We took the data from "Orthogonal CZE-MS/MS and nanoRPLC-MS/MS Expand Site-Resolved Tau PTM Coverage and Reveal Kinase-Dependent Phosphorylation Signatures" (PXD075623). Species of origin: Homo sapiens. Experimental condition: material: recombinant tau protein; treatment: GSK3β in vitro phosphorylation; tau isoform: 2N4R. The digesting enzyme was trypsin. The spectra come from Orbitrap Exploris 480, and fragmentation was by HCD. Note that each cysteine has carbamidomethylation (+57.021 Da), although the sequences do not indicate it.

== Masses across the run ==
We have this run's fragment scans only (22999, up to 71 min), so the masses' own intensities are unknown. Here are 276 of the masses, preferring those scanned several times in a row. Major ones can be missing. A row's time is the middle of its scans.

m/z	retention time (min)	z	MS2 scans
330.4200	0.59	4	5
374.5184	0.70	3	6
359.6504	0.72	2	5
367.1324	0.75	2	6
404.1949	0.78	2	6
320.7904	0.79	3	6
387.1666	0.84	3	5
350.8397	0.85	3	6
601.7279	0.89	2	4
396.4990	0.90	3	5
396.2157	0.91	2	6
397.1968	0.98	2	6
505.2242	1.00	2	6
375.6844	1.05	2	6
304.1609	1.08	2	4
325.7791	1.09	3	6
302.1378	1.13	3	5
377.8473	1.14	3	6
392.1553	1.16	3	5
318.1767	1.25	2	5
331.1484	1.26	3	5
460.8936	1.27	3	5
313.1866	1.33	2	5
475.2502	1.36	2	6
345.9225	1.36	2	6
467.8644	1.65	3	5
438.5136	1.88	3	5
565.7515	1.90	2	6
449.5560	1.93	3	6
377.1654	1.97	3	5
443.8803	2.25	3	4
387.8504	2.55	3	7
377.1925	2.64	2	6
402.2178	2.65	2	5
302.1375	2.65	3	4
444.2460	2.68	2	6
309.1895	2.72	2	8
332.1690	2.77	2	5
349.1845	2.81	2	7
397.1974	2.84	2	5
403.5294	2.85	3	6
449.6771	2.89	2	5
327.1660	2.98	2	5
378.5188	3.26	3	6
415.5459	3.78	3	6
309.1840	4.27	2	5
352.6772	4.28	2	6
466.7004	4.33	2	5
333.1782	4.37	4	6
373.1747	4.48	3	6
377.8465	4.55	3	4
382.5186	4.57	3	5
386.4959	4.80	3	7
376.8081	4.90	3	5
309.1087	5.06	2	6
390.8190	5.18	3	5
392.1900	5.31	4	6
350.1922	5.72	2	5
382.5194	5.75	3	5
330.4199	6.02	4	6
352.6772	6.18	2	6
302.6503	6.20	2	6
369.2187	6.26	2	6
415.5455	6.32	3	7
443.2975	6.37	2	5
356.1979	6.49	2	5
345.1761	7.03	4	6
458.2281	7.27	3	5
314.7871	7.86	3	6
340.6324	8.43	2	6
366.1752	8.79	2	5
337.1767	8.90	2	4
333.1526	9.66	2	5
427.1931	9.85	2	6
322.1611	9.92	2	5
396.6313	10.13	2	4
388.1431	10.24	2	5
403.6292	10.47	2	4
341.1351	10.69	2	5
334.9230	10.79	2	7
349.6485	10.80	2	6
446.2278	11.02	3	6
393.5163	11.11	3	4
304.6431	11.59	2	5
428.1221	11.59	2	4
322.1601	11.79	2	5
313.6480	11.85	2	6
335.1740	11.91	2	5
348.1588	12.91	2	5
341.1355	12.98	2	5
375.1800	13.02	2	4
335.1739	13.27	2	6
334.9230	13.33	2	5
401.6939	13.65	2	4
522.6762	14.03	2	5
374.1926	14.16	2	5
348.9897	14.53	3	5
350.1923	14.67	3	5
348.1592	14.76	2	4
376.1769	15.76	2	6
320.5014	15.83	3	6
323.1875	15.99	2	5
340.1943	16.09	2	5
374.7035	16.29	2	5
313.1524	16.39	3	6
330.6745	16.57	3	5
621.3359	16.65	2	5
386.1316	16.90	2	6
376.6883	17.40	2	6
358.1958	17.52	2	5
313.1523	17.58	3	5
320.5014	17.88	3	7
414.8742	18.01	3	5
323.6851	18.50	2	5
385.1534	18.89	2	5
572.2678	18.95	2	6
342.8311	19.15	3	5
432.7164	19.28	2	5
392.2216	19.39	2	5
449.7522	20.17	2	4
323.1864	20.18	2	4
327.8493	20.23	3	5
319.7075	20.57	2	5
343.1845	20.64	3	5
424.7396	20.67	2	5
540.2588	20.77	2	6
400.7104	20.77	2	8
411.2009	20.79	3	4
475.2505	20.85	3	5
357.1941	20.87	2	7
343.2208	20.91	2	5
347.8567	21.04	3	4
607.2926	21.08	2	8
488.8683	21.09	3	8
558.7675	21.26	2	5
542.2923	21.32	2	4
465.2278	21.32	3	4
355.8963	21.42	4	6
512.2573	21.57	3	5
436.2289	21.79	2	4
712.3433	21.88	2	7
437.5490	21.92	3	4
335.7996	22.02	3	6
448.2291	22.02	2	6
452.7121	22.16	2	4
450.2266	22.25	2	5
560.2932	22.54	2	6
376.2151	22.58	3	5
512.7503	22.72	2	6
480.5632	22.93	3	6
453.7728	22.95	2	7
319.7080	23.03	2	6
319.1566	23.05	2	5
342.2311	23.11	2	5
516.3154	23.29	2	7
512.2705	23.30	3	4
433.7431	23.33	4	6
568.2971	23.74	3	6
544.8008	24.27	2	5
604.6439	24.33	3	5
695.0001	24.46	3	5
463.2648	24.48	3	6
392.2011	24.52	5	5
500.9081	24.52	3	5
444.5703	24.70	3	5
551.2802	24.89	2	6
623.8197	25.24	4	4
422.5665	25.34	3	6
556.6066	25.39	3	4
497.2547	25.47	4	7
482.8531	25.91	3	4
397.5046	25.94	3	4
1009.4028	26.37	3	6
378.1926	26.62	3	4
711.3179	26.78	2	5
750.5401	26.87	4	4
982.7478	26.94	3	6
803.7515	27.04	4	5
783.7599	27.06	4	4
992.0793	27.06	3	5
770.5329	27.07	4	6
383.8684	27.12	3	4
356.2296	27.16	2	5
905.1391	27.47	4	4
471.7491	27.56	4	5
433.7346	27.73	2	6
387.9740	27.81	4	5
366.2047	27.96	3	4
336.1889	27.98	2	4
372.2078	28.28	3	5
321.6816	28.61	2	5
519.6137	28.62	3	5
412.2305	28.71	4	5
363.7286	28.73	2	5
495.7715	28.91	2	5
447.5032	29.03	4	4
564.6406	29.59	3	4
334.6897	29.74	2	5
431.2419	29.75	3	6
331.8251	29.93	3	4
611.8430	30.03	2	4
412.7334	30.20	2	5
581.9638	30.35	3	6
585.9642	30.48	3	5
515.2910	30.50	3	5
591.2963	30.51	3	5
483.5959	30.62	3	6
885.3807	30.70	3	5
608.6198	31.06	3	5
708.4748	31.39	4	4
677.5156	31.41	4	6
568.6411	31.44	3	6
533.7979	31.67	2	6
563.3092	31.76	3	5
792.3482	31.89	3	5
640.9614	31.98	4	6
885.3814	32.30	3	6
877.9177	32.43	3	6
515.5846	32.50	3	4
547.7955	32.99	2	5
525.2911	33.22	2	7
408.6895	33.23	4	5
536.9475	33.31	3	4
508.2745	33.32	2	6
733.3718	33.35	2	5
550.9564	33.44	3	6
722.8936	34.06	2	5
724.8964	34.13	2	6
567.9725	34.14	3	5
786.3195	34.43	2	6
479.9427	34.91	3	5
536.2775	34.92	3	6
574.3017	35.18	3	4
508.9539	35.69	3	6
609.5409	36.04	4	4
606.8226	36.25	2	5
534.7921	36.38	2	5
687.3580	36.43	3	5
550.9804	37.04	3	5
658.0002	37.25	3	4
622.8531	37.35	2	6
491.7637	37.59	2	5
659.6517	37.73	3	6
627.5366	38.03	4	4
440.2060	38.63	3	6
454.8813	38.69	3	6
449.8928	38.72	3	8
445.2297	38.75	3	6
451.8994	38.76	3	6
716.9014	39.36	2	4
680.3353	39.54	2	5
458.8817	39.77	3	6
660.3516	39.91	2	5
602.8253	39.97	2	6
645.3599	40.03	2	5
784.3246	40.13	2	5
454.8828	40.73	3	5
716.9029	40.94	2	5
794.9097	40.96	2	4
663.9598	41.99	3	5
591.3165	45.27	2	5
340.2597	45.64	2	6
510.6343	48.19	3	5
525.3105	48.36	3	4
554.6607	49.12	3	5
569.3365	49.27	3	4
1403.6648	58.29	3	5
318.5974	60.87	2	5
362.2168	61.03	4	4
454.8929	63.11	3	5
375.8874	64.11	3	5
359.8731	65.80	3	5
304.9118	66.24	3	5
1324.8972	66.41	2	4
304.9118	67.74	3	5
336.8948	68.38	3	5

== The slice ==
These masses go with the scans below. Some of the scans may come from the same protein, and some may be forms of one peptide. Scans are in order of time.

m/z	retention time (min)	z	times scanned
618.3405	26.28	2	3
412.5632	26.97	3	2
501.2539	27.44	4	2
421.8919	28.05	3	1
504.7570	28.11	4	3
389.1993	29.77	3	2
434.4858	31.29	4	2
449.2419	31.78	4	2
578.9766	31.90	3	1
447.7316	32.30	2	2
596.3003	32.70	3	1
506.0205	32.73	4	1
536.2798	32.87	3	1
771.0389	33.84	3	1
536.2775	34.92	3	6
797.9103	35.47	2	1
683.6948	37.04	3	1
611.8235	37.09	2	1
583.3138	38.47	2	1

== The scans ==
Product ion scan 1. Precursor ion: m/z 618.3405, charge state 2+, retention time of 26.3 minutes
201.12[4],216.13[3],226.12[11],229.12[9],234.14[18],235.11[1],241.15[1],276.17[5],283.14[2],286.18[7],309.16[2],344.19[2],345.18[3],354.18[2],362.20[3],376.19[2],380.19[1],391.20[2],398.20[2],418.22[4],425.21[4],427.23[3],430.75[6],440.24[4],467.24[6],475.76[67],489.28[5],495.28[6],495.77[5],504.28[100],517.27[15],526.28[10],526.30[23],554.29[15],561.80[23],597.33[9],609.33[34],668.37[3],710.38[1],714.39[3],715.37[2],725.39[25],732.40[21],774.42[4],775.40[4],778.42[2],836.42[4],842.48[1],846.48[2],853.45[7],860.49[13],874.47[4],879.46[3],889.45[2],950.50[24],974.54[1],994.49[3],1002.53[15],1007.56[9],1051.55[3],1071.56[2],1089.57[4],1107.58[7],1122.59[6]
Peak labels:
* 504.28 = b4
* 609.33 = p-H2O++
* 561.80 = y9++
* 732.40 = y6
* 234.14 = y2
* 1002.53 = b8
* 860.49 = y7
* 1007.56 = y8
* 229.12 = b2
* 495.28 = y8-H2O++
* 430.75 = y7++
* 1122.59 = y9
* 495.77 = y8-NH3++
* 276.17 = internal FK
* 1089.57 = b9
* 201.12 = a2
* 874.47 = b7
* 775.40 = b6
* 216.13 = y2-H2O
* 362.20 = y3
* 345.18 = y3-NH3
* 714.39 = y6-H2O
* 1071.56 = b9-H2O
* 391.20 = internal DFK
* 846.48 = a7
* 376.19 = b3
* 715.37 = y6-NH3
* 344.19 = y3-H2O
* 842.48 = y7-H2O
* 974.54 = a8
Interpretation: LDFKDRVQSK 99%

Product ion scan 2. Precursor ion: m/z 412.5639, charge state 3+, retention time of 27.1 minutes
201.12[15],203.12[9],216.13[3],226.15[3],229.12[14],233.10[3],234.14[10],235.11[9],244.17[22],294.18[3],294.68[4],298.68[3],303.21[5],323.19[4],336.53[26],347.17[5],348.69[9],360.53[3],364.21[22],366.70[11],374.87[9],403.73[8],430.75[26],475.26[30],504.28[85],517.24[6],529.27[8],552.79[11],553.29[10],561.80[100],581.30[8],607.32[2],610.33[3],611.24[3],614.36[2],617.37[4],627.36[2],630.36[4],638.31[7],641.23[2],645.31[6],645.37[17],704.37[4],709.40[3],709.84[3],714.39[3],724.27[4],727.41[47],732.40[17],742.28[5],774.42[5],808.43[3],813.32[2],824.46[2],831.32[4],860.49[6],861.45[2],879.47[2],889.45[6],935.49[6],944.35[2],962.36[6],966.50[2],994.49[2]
The same neutral mass as scan 1, at another charge. The peaks in common include scan 1's b2, b4, y2, y6, y7, y7++ and y9++.
Peak labels:
* 561.80 = y9++
* 504.28 = b4
* 336.53 = y8+++
* 430.75 = y7++
* 732.40 = y6
* 201.12 = a2
* 229.12 = b2
* 366.70 = y6++
* 552.79 = y9-H2O++
* 553.29 = y9-NH3++
* 234.14 = y2
* 374.87 = y9+++
* 860.49 = y7
* 617.37 = y5
* 714.39 = y6-H2O
* 216.13 = y2-H2O
Interpretation: LDFKDRVQSK 99%

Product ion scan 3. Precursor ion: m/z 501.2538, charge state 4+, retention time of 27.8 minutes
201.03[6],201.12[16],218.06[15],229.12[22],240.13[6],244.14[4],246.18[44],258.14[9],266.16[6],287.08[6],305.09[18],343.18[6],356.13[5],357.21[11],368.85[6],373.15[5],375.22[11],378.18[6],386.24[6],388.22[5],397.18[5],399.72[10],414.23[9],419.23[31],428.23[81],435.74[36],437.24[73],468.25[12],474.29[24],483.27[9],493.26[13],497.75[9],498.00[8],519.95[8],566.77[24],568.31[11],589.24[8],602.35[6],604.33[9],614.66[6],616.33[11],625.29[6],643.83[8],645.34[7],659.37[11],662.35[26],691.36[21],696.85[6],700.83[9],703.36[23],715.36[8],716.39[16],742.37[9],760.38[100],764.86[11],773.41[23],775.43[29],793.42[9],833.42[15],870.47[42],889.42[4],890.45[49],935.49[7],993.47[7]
Peak labels:
* 246.18 = y2
* 870.47 = y9
* 435.74 = y9++
* 566.77 = b10++
* 474.29 = y4
* 773.41 = y8
* 305.09 = b3
* 716.39 = y7
* 218.06 = b2
* 357.21 = y3-H2O
* 764.86 = b15++
* 375.22 = y3
* 659.37 = y6
* 258.14 = internal GSL
* 700.83 = b14++
* 589.24 = b6
* 602.35 = y5
* 614.66 = y18+++
* 240.13 = internal GSL-H2O
* 287.08 = b3-H2O
* 378.18 = b10+++
* 397.18 = internal PGGGQ
Interpretation: CGSLGNIHHK[+27.9949]PGGGQVEVK 75%

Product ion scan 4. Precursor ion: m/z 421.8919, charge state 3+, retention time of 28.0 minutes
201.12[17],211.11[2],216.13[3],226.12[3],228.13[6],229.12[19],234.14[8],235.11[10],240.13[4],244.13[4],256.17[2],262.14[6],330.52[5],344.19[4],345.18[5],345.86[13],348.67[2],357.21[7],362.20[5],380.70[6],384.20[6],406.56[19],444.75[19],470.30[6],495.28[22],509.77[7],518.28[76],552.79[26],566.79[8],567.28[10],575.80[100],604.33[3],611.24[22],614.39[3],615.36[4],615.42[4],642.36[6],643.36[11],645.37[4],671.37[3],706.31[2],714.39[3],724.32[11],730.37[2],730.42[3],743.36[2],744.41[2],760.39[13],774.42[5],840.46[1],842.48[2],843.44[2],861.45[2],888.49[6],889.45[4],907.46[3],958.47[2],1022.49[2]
Peak labels: none made
Interpretation: unknown

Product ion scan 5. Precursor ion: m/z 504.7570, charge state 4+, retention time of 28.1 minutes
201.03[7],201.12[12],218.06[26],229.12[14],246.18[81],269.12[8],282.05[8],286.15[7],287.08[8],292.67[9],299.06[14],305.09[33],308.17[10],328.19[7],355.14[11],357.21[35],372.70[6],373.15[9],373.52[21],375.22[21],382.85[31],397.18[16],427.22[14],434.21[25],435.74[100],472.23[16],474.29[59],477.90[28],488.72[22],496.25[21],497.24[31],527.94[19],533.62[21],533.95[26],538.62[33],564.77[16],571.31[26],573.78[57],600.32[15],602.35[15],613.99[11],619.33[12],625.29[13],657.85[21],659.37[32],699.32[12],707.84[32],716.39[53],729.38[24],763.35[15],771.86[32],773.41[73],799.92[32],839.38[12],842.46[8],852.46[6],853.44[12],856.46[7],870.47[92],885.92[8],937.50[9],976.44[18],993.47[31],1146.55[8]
Peak labels:
* 435.74 = y9++
* 870.47 = y9
* 246.18 = y2
* 773.41 = y8
* 474.29 = y4
* 573.78 = b10++
* 716.39 = y7
* 357.21 = y3-H2O
* 305.09 = b3
* 659.37 = y6
* 799.92 = y15++
* 707.84 = b14++
* 771.86 = b15++
* 382.85 = b10+++
* 533.95 = y15+++ iso1
* 218.06 = b2
* 571.31 = y16+++
* 434.21 = b12+++
* 488.72 = b9++
* 375.22 = y3
* 496.25 = internal PGGGQV
* 533.62 = y15+++
* 657.85 = y12++
* 976.44 = b9
* 564.77 = b10-H2O++
* 397.18 = internal PGGGQ
* 472.23 = b14+++
* 763.35 = b15-NH3++
* 600.32 = y17+++
* 602.35 = y5
* 427.22 = y9-NH3++
* 229.12 = internal VE
* 853.44 = y9-NH3
* 699.32 = b14-NH3++
* 619.33 = y18+++
* 839.38 = b8
* 201.12 = internal SL
* 308.17 = internal HK[+42.0106]
* 292.67 = y5-H2O++
* 1146.55 = b10
* 287.08 = b3-H2O
* 885.92 = b17++
* 269.12 = internal PGGG
* 856.46 = y16++
* 328.19 = internal VEV
* 852.46 = y9-H2O
Interpretation: CGSLGNIHHK[+42.0106]PGGGQVEVK 90%

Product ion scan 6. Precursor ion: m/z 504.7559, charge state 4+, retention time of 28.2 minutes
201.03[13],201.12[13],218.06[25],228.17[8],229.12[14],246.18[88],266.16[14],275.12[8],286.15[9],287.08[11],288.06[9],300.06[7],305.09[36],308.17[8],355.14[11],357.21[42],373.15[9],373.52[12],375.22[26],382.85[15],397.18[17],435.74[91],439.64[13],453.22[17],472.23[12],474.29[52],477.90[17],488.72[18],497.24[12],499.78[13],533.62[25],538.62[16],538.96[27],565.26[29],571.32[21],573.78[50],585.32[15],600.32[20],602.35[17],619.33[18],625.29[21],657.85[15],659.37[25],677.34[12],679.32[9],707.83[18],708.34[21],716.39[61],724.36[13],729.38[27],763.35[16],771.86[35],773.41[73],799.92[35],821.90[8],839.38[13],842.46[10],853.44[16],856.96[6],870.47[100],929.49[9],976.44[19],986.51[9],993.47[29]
Same precursor as scan 5 and at about the same time. The peaks in common include scan 5's y9, y9++, y12++, y15++, y15+++, y16+++, y17+++ and y18+++.
Peak labels:
* 870.47 = y9
* 435.74 = y9++
* 246.18 = y2
* 773.41 = y8
* 716.39 = y7
* 474.29 = y4
* 573.78 = b10++
* 357.21 = y3-H2O
* 305.09 = b3
* 771.86 = b15++
* 799.92 = y15++
* 565.26 = b10-NH3++
* 375.22 = y3
* 659.37 = y6
* 533.62 = y15+++
* 218.06 = b2
* 708.34 = b14++ iso1
* 571.32 = y16+++
* 600.32 = y17+++
* 976.44 = b9
* 707.83 = b14++
* 488.72 = b9++
* 619.33 = y18+++
* 602.35 = y5
* 397.18 = internal PGGGQ
* 453.22 = b13+++
* 763.35 = b15-NH3++
* 853.44 = y9-NH3
* 382.85 = b10+++
* 585.32 = y5-NH3
* 657.85 = y12++
* 229.12 = internal VE
* 201.12 = internal SL
* 839.38 = b8
* 472.23 = b14+++
* 287.08 = b3-H2O
* 679.32 = b13++
* 275.12 = internal HH
* 228.17 = y2-H2O
* 308.17 = internal HK[+42.0106]
Interpretation: CGSLGNIHHK[+42.0106]PGGGQVEVK 90%

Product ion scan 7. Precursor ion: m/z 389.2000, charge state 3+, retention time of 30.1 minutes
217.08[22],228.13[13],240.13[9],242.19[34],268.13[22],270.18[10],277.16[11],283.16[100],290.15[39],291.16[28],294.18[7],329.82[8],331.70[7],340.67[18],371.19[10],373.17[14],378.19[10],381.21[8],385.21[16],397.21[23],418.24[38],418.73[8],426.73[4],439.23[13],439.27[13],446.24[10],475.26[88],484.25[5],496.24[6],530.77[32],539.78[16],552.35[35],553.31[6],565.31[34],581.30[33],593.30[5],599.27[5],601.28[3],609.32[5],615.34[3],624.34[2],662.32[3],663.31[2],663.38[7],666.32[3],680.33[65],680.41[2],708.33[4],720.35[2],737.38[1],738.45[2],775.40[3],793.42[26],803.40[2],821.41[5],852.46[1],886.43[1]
Peak labels:
* 283.16 = y4++
* 475.26 = y7++
* 680.33 = y5
* 290.15 = y2
* 418.24 = y3
* 565.31 = y4
* 242.19 = internal K[+27.9949]L-CO
* 530.77 = y8-H2O++
* 793.42 = y6
* 397.21 = y6++
* 217.08 = b2
* 340.67 = y5++
* 539.78 = y8++
* 385.21 = internal K[+27.9949]LD
* 373.17 = b3
* 270.18 = internal K[+27.9949]L
* 496.24 = b8++
* 601.28 = b5
* 662.32 = y5-H2O
* 663.31 = y5-NH3
Interpretation: SEK[+27.9949]LDFKDR 90%

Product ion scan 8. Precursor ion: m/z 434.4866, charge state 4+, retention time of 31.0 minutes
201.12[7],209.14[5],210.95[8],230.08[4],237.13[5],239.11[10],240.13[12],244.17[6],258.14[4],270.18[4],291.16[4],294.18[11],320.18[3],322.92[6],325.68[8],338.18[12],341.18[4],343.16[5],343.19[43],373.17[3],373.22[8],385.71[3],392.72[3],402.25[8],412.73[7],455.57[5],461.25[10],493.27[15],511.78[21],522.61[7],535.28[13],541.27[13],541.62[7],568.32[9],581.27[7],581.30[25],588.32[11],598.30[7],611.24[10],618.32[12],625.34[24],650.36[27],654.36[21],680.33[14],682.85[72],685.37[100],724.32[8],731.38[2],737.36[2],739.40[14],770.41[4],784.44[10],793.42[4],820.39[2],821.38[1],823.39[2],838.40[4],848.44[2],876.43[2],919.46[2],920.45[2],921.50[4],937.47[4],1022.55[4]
Peak labels:
* 685.37 = y7
* 682.85 = y13++
* 343.19 = y7++
* 625.34 = y12++
* 511.78 = y10++
* 493.27 = y14+++
* 739.40 = y14++
* 240.13 = b3-H2O
* 588.32 = y6
* 239.11 = internal TH
* 461.25 = y9++
* 784.44 = y8
* 568.32 = y11++
* 201.12 = internal SL
* 455.57 = y13+++
* 209.14 = internal HV-CO
* 237.13 = internal HV
* 343.16 = internal LDN
* 1022.55 = y10
* 921.50 = y9
* 258.14 = b3
* 392.72 = y8++
Interpretation: IGSLDNITHVPGGGNK[+27.9949]K 65%; or IGSLDNITHVPGGGNKK[+27.9949] 10%

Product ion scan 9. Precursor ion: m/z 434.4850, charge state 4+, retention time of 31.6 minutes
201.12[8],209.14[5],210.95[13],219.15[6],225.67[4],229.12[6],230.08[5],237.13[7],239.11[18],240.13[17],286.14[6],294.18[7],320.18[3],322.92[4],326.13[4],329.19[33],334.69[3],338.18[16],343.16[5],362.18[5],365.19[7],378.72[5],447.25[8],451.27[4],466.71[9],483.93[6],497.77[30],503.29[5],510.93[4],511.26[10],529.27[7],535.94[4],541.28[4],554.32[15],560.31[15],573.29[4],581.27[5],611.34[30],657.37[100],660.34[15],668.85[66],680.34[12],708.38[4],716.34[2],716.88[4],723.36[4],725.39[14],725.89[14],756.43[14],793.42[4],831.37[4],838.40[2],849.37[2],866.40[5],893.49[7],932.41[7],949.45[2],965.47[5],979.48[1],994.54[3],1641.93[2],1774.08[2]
Peak labels:
* 657.37 = y7
* 668.85 = y13++
* 329.19 = y7++
* 611.34 = y12++
* 497.77 = y10++
* 239.11 = internal TH
* 338.18 = internal THV
* 560.31 = y6
* 554.32 = y11++
* 660.34 = y13-NH3++
* 725.89 = y14++ iso1
* 725.39 = y14++
* 756.43 = y8
* 511.26 = internal PGGGNK
* 447.25 = y9++
* 201.12 = internal S[+27.9949]L-CO
* 893.49 = y9
* 237.13 = internal HV
* 483.93 = y14+++
* 286.14 = b3
* 229.12 = internal S[+27.9949]L
* 503.29 = y5
* 378.72 = y8++
* 209.14 = internal HV-CO
* 230.08 = internal DN
* 343.16 = internal LDN
* 451.27 = internal ITHV
* 716.88 = y14-NH3++
* 541.28 = y16+++
* 723.36 = b7-H2O
* 994.54 = y10
* 979.48 = b9
Interpretation: IGS[+27.9949]LDNITHVPGGGNKK 55%; or [+27.9949]-IGSLDNITHVPGGGNKK 30%

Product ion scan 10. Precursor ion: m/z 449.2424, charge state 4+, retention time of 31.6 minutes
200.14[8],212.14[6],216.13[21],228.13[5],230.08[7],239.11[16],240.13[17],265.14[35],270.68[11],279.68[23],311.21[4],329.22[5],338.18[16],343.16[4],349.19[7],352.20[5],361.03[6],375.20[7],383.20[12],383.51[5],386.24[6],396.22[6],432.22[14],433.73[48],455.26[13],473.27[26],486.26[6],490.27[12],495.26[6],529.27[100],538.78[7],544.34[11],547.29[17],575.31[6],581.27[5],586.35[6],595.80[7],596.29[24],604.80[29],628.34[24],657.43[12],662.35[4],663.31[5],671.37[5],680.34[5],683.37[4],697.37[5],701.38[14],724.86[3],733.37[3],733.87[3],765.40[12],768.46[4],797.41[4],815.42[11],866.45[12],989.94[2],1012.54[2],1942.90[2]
Peak labels:
* 529.27 = y6
* 433.73 = y9++
* 265.14 = y6++
* 604.80 = y12++
* 473.27 = b5
* 628.34 = y7
* 596.29 = y12-NH3++
* 216.13 = b2
* 547.29 = y11++
* 338.18 = internal THV
* 239.11 = internal TH
* 432.22 = y5
* 701.38 = b7
* 455.26 = b5-H2O
* 765.40 = y8
* 490.27 = y10++
* 866.45 = y9
* 383.20 = y8++
* 815.42 = b8
* 538.78 = y11-NH3++
* 375.20 = y4
* 230.08 = internal DN
* 595.80 = y12-H2O++
* 586.35 = b6
* 386.24 = b4
* 228.13 = b5-H2O++
* 352.20 = internal ITH
* 329.22 = b3
* 311.21 = b3-H2O
* 797.41 = b8-H2O
* 683.37 = b7-H2O
* 343.16 = internal LDN
* 724.86 = y15-NH3++
* 733.87 = y15++ iso1
* 733.37 = y15++
Interpretation: SKIGSLDNITHVPGGGNK 99%

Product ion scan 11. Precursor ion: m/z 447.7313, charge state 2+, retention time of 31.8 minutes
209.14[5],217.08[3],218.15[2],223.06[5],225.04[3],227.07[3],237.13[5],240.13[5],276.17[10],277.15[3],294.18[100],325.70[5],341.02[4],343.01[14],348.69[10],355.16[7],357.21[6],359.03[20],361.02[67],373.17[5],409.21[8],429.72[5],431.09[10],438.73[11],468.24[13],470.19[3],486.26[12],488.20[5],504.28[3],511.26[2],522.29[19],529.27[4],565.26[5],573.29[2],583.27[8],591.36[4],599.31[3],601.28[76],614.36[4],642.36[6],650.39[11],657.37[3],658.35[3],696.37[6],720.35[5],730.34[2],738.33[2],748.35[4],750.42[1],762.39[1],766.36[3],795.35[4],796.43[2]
Against scan 7, this peptide measures about 271.13 Da lighter. Shared peaks include scan 7's b3 and b5. Moved by the same mass: that scan's y4 to 294.18 (y2 here), y5 to 409.21 (y3 here), y6 to 522.29 (y4 here).
Peak labels:
* 294.18 = y2
* 601.28 = b5
* 522.29 = y4
* 468.24 = b4-H2O
* 486.26 = b4
* 438.73 = p-H2O++
* 650.39 = y5
* 276.17 = y2-H2O
* 583.27 = b5-H2O
* 409.21 = y3
* 355.16 = b3-H2O
* 357.21 = internal KLD
* 373.17 = b3
* 720.35 = a6
* 325.70 = y5++
* 748.35 = b6
* 504.28 = y4-H2O
* 227.07 = b2-H2O
* 277.15 = y2-NH3
* 217.08 = a2
* 573.29 = a5
* 730.34 = b6-H2O
Interpretation: [+27.9949]-SEKLDFK 80%; or S[+27.9949]EKLDFK 5%

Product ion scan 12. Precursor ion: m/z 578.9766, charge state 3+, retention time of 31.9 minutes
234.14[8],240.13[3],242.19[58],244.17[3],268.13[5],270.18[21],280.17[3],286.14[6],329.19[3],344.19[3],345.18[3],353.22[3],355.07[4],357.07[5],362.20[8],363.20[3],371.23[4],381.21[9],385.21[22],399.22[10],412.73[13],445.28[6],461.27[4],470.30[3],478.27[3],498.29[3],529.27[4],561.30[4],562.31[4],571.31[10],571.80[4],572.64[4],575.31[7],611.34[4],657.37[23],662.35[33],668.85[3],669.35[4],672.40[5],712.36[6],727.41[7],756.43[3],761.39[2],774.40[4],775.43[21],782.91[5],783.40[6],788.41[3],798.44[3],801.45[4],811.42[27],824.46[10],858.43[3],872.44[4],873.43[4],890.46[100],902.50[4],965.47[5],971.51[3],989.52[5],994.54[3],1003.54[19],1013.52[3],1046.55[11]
Peak labels:
* 811.42 = y16++
* 657.37 = y7
* 399.22 = b4
* 381.21 = b4-H2O
* 783.40 = y15++ iso1
* 286.14 = b3
* 268.13 = b3-H2O
* 782.91 = y15++
* 371.23 = a4
* 669.35 = y13++ iso1
* 774.40 = y15-NH3++
* 611.34 = y12++
* 668.85 = y13++
* 329.19 = y7++
* 994.54 = y10
* 756.43 = y8
Interpretation: IGS[+27.9949]LDNITHVPGGGNKK 90%

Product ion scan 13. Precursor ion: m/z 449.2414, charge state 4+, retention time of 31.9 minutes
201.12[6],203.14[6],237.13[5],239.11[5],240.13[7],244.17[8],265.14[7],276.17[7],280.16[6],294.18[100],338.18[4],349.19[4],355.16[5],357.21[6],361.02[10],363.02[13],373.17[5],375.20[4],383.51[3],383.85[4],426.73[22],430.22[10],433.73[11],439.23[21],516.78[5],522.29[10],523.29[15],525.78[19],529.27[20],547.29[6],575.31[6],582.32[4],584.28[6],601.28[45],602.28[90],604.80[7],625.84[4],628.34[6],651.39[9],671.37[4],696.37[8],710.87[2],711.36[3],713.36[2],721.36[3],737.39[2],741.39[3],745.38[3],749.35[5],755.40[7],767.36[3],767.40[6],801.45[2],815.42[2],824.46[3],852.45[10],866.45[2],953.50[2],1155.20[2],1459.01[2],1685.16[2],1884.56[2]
Same precursor as scan 10 and at about the same time. Recurring here: that scan's y4, y6, y6++, y7, y9, y9++, y11++ and y12++.
Peak labels:
* 529.27 = y6
* 433.73 = y9++
* 265.14 = y6++
* 604.80 = y12++
* 628.34 = y7
* 547.29 = y11++
* 767.40 = b16++
* 375.20 = y4
* 815.42 = b8
* 866.45 = y9
Interpretation: SKIGSLDNITHVPGGGNK 90%

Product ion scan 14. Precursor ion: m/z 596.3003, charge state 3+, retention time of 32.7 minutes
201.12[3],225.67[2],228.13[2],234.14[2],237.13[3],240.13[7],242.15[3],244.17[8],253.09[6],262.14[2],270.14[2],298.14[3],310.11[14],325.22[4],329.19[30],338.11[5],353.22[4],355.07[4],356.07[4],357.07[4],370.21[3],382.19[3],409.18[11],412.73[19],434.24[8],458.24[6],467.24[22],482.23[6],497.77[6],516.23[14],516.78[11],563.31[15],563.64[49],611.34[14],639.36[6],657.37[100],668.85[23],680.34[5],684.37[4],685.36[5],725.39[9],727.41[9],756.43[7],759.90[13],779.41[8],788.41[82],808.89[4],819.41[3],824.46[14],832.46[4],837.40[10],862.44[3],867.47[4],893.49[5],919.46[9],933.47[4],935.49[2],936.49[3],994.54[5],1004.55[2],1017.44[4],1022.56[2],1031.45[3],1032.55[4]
Compared with scan 12, this peptide measures about 51.97 Da heavier. Shared peaks include scan 12's y7, y7++, y8, y10, y12++ and y13++. Shifted by that mass, divided by the ion's charge: that scan's b3 to 338.11, y15++ to 808.89, y16++ to 837.40.
Peak labels:
* 657.37 = y7
* 788.41 = y16-H3PO4++
* 563.64 = p-H3PO4+++
* 329.19 = y7++
* 668.85 = y13++
* 467.24 = b9-H3PO4++
* 516.23 = b9++
* 310.11 = a3
* 611.34 = y12++
* 759.90 = y15-H3PO4++
* 516.78 = b10-H3PO4++
* 837.40 = y16++
* 725.39 = y14++
* 240.13 = b3-H3PO4
* 756.43 = y8
* 497.77 = y10++
* 338.11 = b3
* 893.49 = y9
* 994.54 = y10
* 808.89 = y15++
* 933.47 = b9-H3PO4
* 1032.55 = b10-H3PO4
* 353.22 = b4-H3PO4
* 237.13 = internal HV
* 1031.45 = b9
* 370.21 = y8-NH3++
* 228.13 = internal NI
Interpretation: IGS[+79.9663]LDNITHVPGGGNKK 99%

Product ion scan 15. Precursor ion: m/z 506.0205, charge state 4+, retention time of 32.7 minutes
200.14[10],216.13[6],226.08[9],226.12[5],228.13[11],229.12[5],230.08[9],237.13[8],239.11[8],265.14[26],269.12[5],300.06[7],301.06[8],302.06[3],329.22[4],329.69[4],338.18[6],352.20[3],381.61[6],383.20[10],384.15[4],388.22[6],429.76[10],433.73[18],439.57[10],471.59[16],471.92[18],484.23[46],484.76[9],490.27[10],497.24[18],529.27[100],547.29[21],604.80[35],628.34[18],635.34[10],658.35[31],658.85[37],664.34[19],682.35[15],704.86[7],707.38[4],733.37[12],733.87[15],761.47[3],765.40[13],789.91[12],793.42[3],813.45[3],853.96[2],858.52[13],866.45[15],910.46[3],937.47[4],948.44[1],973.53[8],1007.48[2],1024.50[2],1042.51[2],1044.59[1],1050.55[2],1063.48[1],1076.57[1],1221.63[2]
Compared with scan 10, the neutral mass is about 227.11 Da heavier. The peaks in common include scan 10's y8, y8++, y9, y9++, y10++, y11++, y12++ and y15++.
Peak labels:
* 529.27 = y6
* 604.80 = y12++
* 265.14 = y6++
* 547.29 = y11++
* 628.34 = y7
* 433.73 = y9++
* 866.45 = y9
* 733.87 = y15++ iso1
* 765.40 = y8
* 789.91 = y16++
* 733.37 = y15++
* 228.13 = b2
* 383.20 = y8++
* 490.27 = y10++
* 200.14 = a2
* 230.08 = internal DN
* 239.11 = internal TH
* 237.13 = internal HV
* 704.86 = y14++
* 216.13 = internal SK
* 338.18 = internal THV
* 229.12 = internal LD
* 269.12 = internal PGGG
* 329.22 = internal SKI
* 352.20 = internal ITH
* 853.96 = y17++
Interpretation: VQSKIGSLDNITHVPGGGNK 90%

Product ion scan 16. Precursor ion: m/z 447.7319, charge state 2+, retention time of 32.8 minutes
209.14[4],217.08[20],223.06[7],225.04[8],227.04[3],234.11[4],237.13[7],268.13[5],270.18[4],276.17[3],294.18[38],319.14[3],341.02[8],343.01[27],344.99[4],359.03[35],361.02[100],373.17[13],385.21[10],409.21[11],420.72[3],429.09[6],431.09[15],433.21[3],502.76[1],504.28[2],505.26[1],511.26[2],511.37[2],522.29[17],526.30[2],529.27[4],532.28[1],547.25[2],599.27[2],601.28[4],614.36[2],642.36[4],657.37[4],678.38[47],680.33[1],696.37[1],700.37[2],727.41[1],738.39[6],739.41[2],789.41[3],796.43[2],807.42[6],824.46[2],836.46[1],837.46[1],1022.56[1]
Against scan 7, the neutral mass is about 271.13 Da lighter. Recurring here: that scan's b2, b3 and b5. Shifted by that mass: scan 7's y4 to 294.18 (y2 here), y5 to 409.21 (y3 here), y6 to 522.29 (y4 here).
Peak labels:
* 678.38 = y5
* 294.18 = y2
* 217.08 = b2
* 522.29 = y4
* 373.17 = b3
* 409.21 = y3
* 385.21 = internal K[+27.9949]LD
* 807.42 = y6
* 601.28 = b5
* 789.41 = y6-H2O
* 276.17 = y2-H2O
* 504.28 = y4-H2O
* 505.26 = y4-NH3
* 532.28 = internal K[+27.9949]LDF
Interpretation: SEK[+27.9949]LDFK 90%

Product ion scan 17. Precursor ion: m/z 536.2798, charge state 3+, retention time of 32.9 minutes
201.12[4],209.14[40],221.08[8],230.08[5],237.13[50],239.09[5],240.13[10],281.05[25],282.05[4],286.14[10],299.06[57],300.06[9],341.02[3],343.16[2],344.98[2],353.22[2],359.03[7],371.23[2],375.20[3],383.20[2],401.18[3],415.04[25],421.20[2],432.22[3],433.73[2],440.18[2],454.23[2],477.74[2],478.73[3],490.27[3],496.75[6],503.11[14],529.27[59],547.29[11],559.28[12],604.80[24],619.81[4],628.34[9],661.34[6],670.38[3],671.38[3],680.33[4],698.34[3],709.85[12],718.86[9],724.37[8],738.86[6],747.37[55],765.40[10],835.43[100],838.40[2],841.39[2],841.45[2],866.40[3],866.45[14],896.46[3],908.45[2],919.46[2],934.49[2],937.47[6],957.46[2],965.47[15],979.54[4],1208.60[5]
Compared with scan 12, the neutral mass is about 128.09 Da lighter. Recurring here: that scan's b3. Shifted by that mass, divided by the ion's charge: that scan's y7 to 529.27 (y6 here), y8 to 628.34 (y7 here), y10 to 866.45 (y9 here), y12++ to 547.29 (y11++ here), y13++ to 604.80 (y12++ here).
Peak labels:
* 529.27 = y6
* 747.37 = y15++
* 604.80 = y12++
* 866.45 = y9
* 709.85 = y14-H2O++
* 547.29 = y11++
* 286.14 = b3
* 765.40 = y8
* 718.86 = y14++
* 628.34 = y7
* 661.34 = y13++
* 738.86 = y15-NH3++
* 1208.60 = y12
* 979.54 = y10
* 490.27 = y10++
* 432.22 = y5
* 375.20 = y4
* 433.73 = y9++
* 383.20 = y8++
* 343.16 = internal LDN
Interpretation: IGS[+27.9949]LDNITHVPGGGNK 90%

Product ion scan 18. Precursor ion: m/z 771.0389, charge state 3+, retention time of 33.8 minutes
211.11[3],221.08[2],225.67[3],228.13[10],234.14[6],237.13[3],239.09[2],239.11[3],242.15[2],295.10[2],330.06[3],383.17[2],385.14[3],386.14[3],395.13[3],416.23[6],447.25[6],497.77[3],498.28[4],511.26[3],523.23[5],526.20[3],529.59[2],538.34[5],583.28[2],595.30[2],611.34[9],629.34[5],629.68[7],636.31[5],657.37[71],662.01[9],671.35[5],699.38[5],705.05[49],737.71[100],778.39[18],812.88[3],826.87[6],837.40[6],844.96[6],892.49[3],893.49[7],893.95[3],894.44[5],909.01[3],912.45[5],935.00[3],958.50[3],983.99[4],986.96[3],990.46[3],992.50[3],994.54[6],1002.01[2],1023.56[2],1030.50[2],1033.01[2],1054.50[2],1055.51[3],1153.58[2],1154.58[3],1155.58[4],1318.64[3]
Peak labels:
* 737.71 = p-H3PO4+++
* 657.37 = y7
* 228.13 = b2
* 611.34 = y12++
* 893.49 = y9
* 447.25 = y9++
* 994.54 = y10
* 826.87 = b14++
* 837.40 = y16++
* 844.96 = y17-H3PO4++
* 523.23 = b4
* 894.44 = y17++ iso1
* 538.34 = b5-H3PO4
* 636.31 = b5
* 498.28 = y10++ iso1
* 992.50 = y19-H3PO4++
* 909.01 = y18-H3PO4++
* 239.11 = internal TH
* 497.77 = y10++
* 511.26 = internal PGGGNK
* 990.46 = b9-H3PO4
* 395.13 = b3
* 237.13 = internal HV
* 893.95 = y17++
* 1318.64 = b12-H3PO4
* 211.11 = b2-NH3
* 1033.01 = b20-H3PO4++
* 383.17 = internal PGGGN
Interpretation: VQS[+79.9663]KIGS[+79.9663]LDNITHVPGGGNKK picked at isotope +2 90%

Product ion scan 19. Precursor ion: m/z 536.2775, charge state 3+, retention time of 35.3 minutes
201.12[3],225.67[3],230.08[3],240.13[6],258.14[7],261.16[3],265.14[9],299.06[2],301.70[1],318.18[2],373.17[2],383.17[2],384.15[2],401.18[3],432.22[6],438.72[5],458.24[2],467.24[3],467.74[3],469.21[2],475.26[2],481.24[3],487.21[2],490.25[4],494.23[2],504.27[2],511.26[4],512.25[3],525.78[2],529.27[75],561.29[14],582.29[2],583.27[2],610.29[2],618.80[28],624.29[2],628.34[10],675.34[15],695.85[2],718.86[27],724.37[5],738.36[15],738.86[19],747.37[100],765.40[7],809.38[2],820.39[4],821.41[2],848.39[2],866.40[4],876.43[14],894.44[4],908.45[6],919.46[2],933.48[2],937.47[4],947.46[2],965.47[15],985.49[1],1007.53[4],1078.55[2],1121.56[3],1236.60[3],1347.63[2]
Same precursor as scan 17, but 2 min later. A modification may sit on another residue here, which would move the fragments between the two sites. The peaks in common include scan 17's y5, y6, y7, y8, y14++ and y15++.
Peak labels:
* 747.37 = y15++
* 529.27 = y6
* 618.80 = y12++
* 718.86 = y14++
* 738.86 = y15-NH3++
* 738.36 = y15-H2O++
* 675.34 = y13++
* 561.29 = y11++
* 876.43 = y9-H2O
* 628.34 = y7
* 265.14 = y6++
* 765.40 = y8
* 258.14 = b3
* 240.13 = b3-H2O
* 432.22 = y5
* 438.72 = y9-H2O++
* 490.25 = b9++
* 1007.53 = y10
* 894.44 = y9
* 481.24 = b9-H2O++
* 1236.60 = y12
* 201.12 = internal SL
* 1121.56 = y11
* 512.25 = y6-NH3
* 230.08 = internal DN
* 261.16 = y2
* 610.29 = y12-NH3++
* 504.27 = y10++
* 383.17 = internal PGGGN
* 494.23 = internal NIT[+27.9949]H
* 583.27 = b6-NH3
* 318.18 = y3
* 582.29 = b6-H2O
* 373.17 = internal GSLD
* 1078.55 = b10
Interpretation: IGSLDNIT[+27.9949]HVPGGGNK 90%

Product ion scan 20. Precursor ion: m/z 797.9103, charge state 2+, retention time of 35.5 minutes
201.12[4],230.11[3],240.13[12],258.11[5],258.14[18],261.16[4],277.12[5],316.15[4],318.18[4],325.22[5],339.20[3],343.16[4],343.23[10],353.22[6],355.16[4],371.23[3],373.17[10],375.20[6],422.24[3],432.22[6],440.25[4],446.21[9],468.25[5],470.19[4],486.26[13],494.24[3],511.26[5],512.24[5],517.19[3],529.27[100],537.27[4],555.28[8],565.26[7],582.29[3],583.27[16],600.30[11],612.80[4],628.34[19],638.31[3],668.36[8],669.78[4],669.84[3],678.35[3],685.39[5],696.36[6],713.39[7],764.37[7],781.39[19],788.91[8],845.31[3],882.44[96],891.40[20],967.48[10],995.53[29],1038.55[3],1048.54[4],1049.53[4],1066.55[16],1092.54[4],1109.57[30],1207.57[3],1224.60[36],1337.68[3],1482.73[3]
Compared with scan 19, the neutral mass is about 12.00 Da lighter. The peaks in common include scan 19's b3, y2, y3, y5, y6 and y7. Shifted by that mass: that scan's b10 to 1066.55, y9 to 882.44, y10 to 995.53, y11 to 1109.57, y12 to 1224.60.
Peak labels:
* 529.27 = y6
* 882.44 = y9
* 1224.60 = y12
* 1109.57 = y11
* 995.53 = y10
* 781.39 = y8
* 628.34 = y7
* 258.14 = b3
* 1066.55 = b10
* 583.27 = b6-NH3
* 486.26 = b5
* 240.13 = b3-H2O
* 600.30 = b6
* 343.23 = a4
* 967.48 = b9
* 373.17 = internal GSLD
* 788.91 = p-H2O++
* 713.39 = b7
* 764.37 = y8-NH3
* 353.22 = b4-H2O
* 696.36 = b7-NH3
* 375.20 = y4
* 432.22 = y5
* 468.25 = b5-H2O
* 512.24 = y6-NH3
* 685.39 = a7
* 343.16 = internal LDN
* 612.80 = y12++
* 201.12 = internal SL
* 1092.54 = y11-NH3
* 316.15 = internal SLD
* 1049.53 = b10-NH3
* 261.16 = y2
* 318.18 = y3
* 1048.54 = b10-H2O
* 582.29 = b6-H2O
* 1337.68 = y13
* 1038.55 = a10
* 371.23 = b4
* 1207.57 = y12-NH3
Interpretation: IGSLDNITH[+15.9949]VPGGGNK 90%

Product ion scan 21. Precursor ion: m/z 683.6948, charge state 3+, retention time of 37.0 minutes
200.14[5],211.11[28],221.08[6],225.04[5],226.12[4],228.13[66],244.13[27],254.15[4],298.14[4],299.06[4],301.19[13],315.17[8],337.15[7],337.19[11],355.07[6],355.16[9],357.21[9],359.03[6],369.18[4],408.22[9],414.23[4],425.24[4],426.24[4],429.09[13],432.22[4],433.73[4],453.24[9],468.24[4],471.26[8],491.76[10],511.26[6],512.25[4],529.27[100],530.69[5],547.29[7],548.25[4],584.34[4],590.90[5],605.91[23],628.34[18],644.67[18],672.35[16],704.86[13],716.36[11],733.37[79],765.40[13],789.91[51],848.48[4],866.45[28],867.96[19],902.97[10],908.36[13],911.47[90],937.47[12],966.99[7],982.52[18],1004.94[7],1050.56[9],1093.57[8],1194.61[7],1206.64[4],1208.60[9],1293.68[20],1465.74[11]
Against scan 15, the neutral mass is about 28.01 Da heavier. The peaks in common include scan 15's y7, y8, y9, y9++, y11++, y14++, y15++ and y16++. Moved by the same mass, divided by the ion's charge: that scan's y17++ to 867.96.
Peak labels:
* 529.27 = y6
* 911.47 = y18++
* 733.37 = y15++
* 228.13 = b2
* 789.91 = y16++
* 866.45 = y9
* 211.11 = b2-NH3
* 244.13 = y2-NH3
* 867.96 = y17++
* 628.34 = y7
* 704.86 = y14++
* 765.40 = y8
* 1465.74 = y15
* 902.97 = y18-NH3++
* 357.21 = internal SK[+27.9949]I
* 1208.60 = y12
* 453.24 = b4-H2O
* 315.17 = b3
* 1093.57 = y11
* 471.26 = b4
* 547.29 = y11++
* 966.99 = y19-NH3++
* 200.14 = a2
* 584.34 = b5
* 254.15 = internal VPG
* 512.25 = y6-NH3
* 414.23 = internal SK[+27.9949]IG
* 298.14 = b3-NH3
* 433.73 = y9++
* 432.22 = y5
Interpretation: VQSK[+27.9949]IGSLDNITHVPGGGNK 90%

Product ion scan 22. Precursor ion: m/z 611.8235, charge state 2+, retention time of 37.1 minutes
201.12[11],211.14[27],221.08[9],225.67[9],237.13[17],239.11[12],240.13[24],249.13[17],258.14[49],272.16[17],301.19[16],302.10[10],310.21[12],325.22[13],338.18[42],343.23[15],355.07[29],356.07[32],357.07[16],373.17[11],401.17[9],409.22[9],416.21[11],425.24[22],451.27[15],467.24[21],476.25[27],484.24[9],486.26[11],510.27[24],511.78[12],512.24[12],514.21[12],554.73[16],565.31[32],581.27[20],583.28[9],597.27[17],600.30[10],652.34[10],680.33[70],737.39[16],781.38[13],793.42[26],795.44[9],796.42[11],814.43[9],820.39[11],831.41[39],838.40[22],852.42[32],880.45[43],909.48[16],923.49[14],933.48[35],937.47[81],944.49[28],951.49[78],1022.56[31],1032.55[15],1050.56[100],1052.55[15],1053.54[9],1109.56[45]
Against scan 20, the neutral mass is about 372.17 Da lighter. Shared peaks include scan 20's b3, b5 and b6. Moved by the same mass: scan 20's y8 to 409.22 (y4 here), y9 to 510.27 (y5 here), y11 to 737.39 (y7 here), y12 to 852.42 (y8 here).
Peak labels:
* 1050.56 = b10
* 951.49 = b9
* 258.14 = b3
* 1109.56 = y11
* 338.18 = internal THV
* 933.48 = b9-H2O
* 852.42 = y8
* 1022.56 = a10
* 476.25 = b9++
* 510.27 = y5
* 240.13 = b3-H2O
* 467.24 = b9-H2O++
* 237.13 = internal HV
* 272.16 = y3
* 737.39 = y7
* 1032.55 = b10-H2O
* 451.27 = internal ITHV
* 923.49 = a9
* 239.11 = internal TH
* 373.17 = internal GSLD
* 486.26 = b5
* 796.42 = b8-H2O
* 201.12 = internal SL
* 600.30 = b6
* 814.43 = b8
* 409.22 = y4
* 583.28 = b6-NH3
Interpretation: IGSLDNITHVPG 99%

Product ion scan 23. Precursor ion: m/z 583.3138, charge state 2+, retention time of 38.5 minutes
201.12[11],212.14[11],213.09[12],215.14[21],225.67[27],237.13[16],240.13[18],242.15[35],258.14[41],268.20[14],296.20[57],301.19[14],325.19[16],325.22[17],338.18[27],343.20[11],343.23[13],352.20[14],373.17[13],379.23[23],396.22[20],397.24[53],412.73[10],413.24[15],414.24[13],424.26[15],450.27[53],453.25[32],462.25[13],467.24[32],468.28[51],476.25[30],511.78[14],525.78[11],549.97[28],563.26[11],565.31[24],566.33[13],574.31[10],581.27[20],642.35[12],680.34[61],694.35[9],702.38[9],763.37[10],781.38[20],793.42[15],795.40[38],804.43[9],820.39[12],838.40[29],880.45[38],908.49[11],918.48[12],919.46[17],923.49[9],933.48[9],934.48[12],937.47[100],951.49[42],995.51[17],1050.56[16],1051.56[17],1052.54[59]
Against scan 22, this peptide measures about 57.02 Da lighter. The peaks in common include that scan's b3, b9, b9++ and b10. Shifted by that mass: that scan's y3 to 215.14 (y2 here), y4 to 352.20 (y3 here), y5 to 453.25 (y4 here), y8 to 795.40 (y7 here), y11 to 1052.54 (y10 here).
Peak labels:
* 1052.54 = y10
* 951.49 = b9
* 258.14 = b3
* 795.40 = y7
* 467.24 = b9-H2O++
* 453.25 = y4
* 476.25 = b9++
* 338.18 = internal THV
* 215.14 = y2
* 240.13 = b3-H2O
* 1051.56 = b10 iso1
* 995.51 = y9
* 1050.56 = b10
* 352.20 = y3
* 566.33 = y5
* 373.17 = internal GSLD
* 525.78 = b10++
* 908.49 = y8
* 574.31 = p-H2O++
* 923.49 = a9
* 933.48 = b9-H2O
Interpretation: IGSLDNITHVP 99%

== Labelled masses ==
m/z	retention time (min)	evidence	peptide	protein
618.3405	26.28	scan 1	LDFKDRVQSK	MAPT
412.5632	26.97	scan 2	LDFKDRVQSK	MAPT
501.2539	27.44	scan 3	CGSLGNIHHK[+27.9949]PGGGQVEVK (uncertain)	MAPT, if the peptide is right
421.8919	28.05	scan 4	no label	-
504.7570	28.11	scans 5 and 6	CGSLGNIHHK[+42.0106]PGGGQVEVK	MAPT
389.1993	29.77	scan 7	SEK[+27.9949]LDFKDR	MAPT
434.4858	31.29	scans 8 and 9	IGSLDNITHVPGGGNK[+27.9949]K (uncertain)	MAPT, if the peptide is right
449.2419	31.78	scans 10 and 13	SKIGSLDNITHVPGGGNK	MAPT
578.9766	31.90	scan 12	IGS[+27.9949]LDNITHVPGGGNKK	MAPT
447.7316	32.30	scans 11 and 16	SEK[+27.9949]LDFK	MAPT
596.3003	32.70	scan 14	IGS[+79.9663]LDNITHVPGGGNKK	MAPT
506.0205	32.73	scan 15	VQSKIGSLDNITHVPGGGNK	MAPT
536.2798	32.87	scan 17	IGS[+27.9949]LDNITHVPGGGNK	MAPT
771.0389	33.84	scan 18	VQS[+79.9663]KIGS[+79.9663]LDNITHVPGGGNKK picked at isotope +2	MAPT
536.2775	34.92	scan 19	IGSLDNIT[+27.9949]HVPGGGNK	MAPT
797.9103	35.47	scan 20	IGSLDNITH[+15.9949]VPGGGNK	MAPT
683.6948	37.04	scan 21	VQSK[+27.9949]IGSLDNITHVPGGGNK	MAPT
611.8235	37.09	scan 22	IGSLDNITHVPG	MAPT
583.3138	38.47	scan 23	IGSLDNITHVP	MAPT

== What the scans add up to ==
- Scans 1, 2, 5, 6, 7, 9, 10, 11, 12, 13, 14, 15, 16, 17, 18, 19, 20, 21, 22 and 23: 11 peptides of Microtubule-associated protein tau (MAPT, P10636). These scans cover residues 639-687 of its 758 residues. Scans 3 and 8 may belong here too.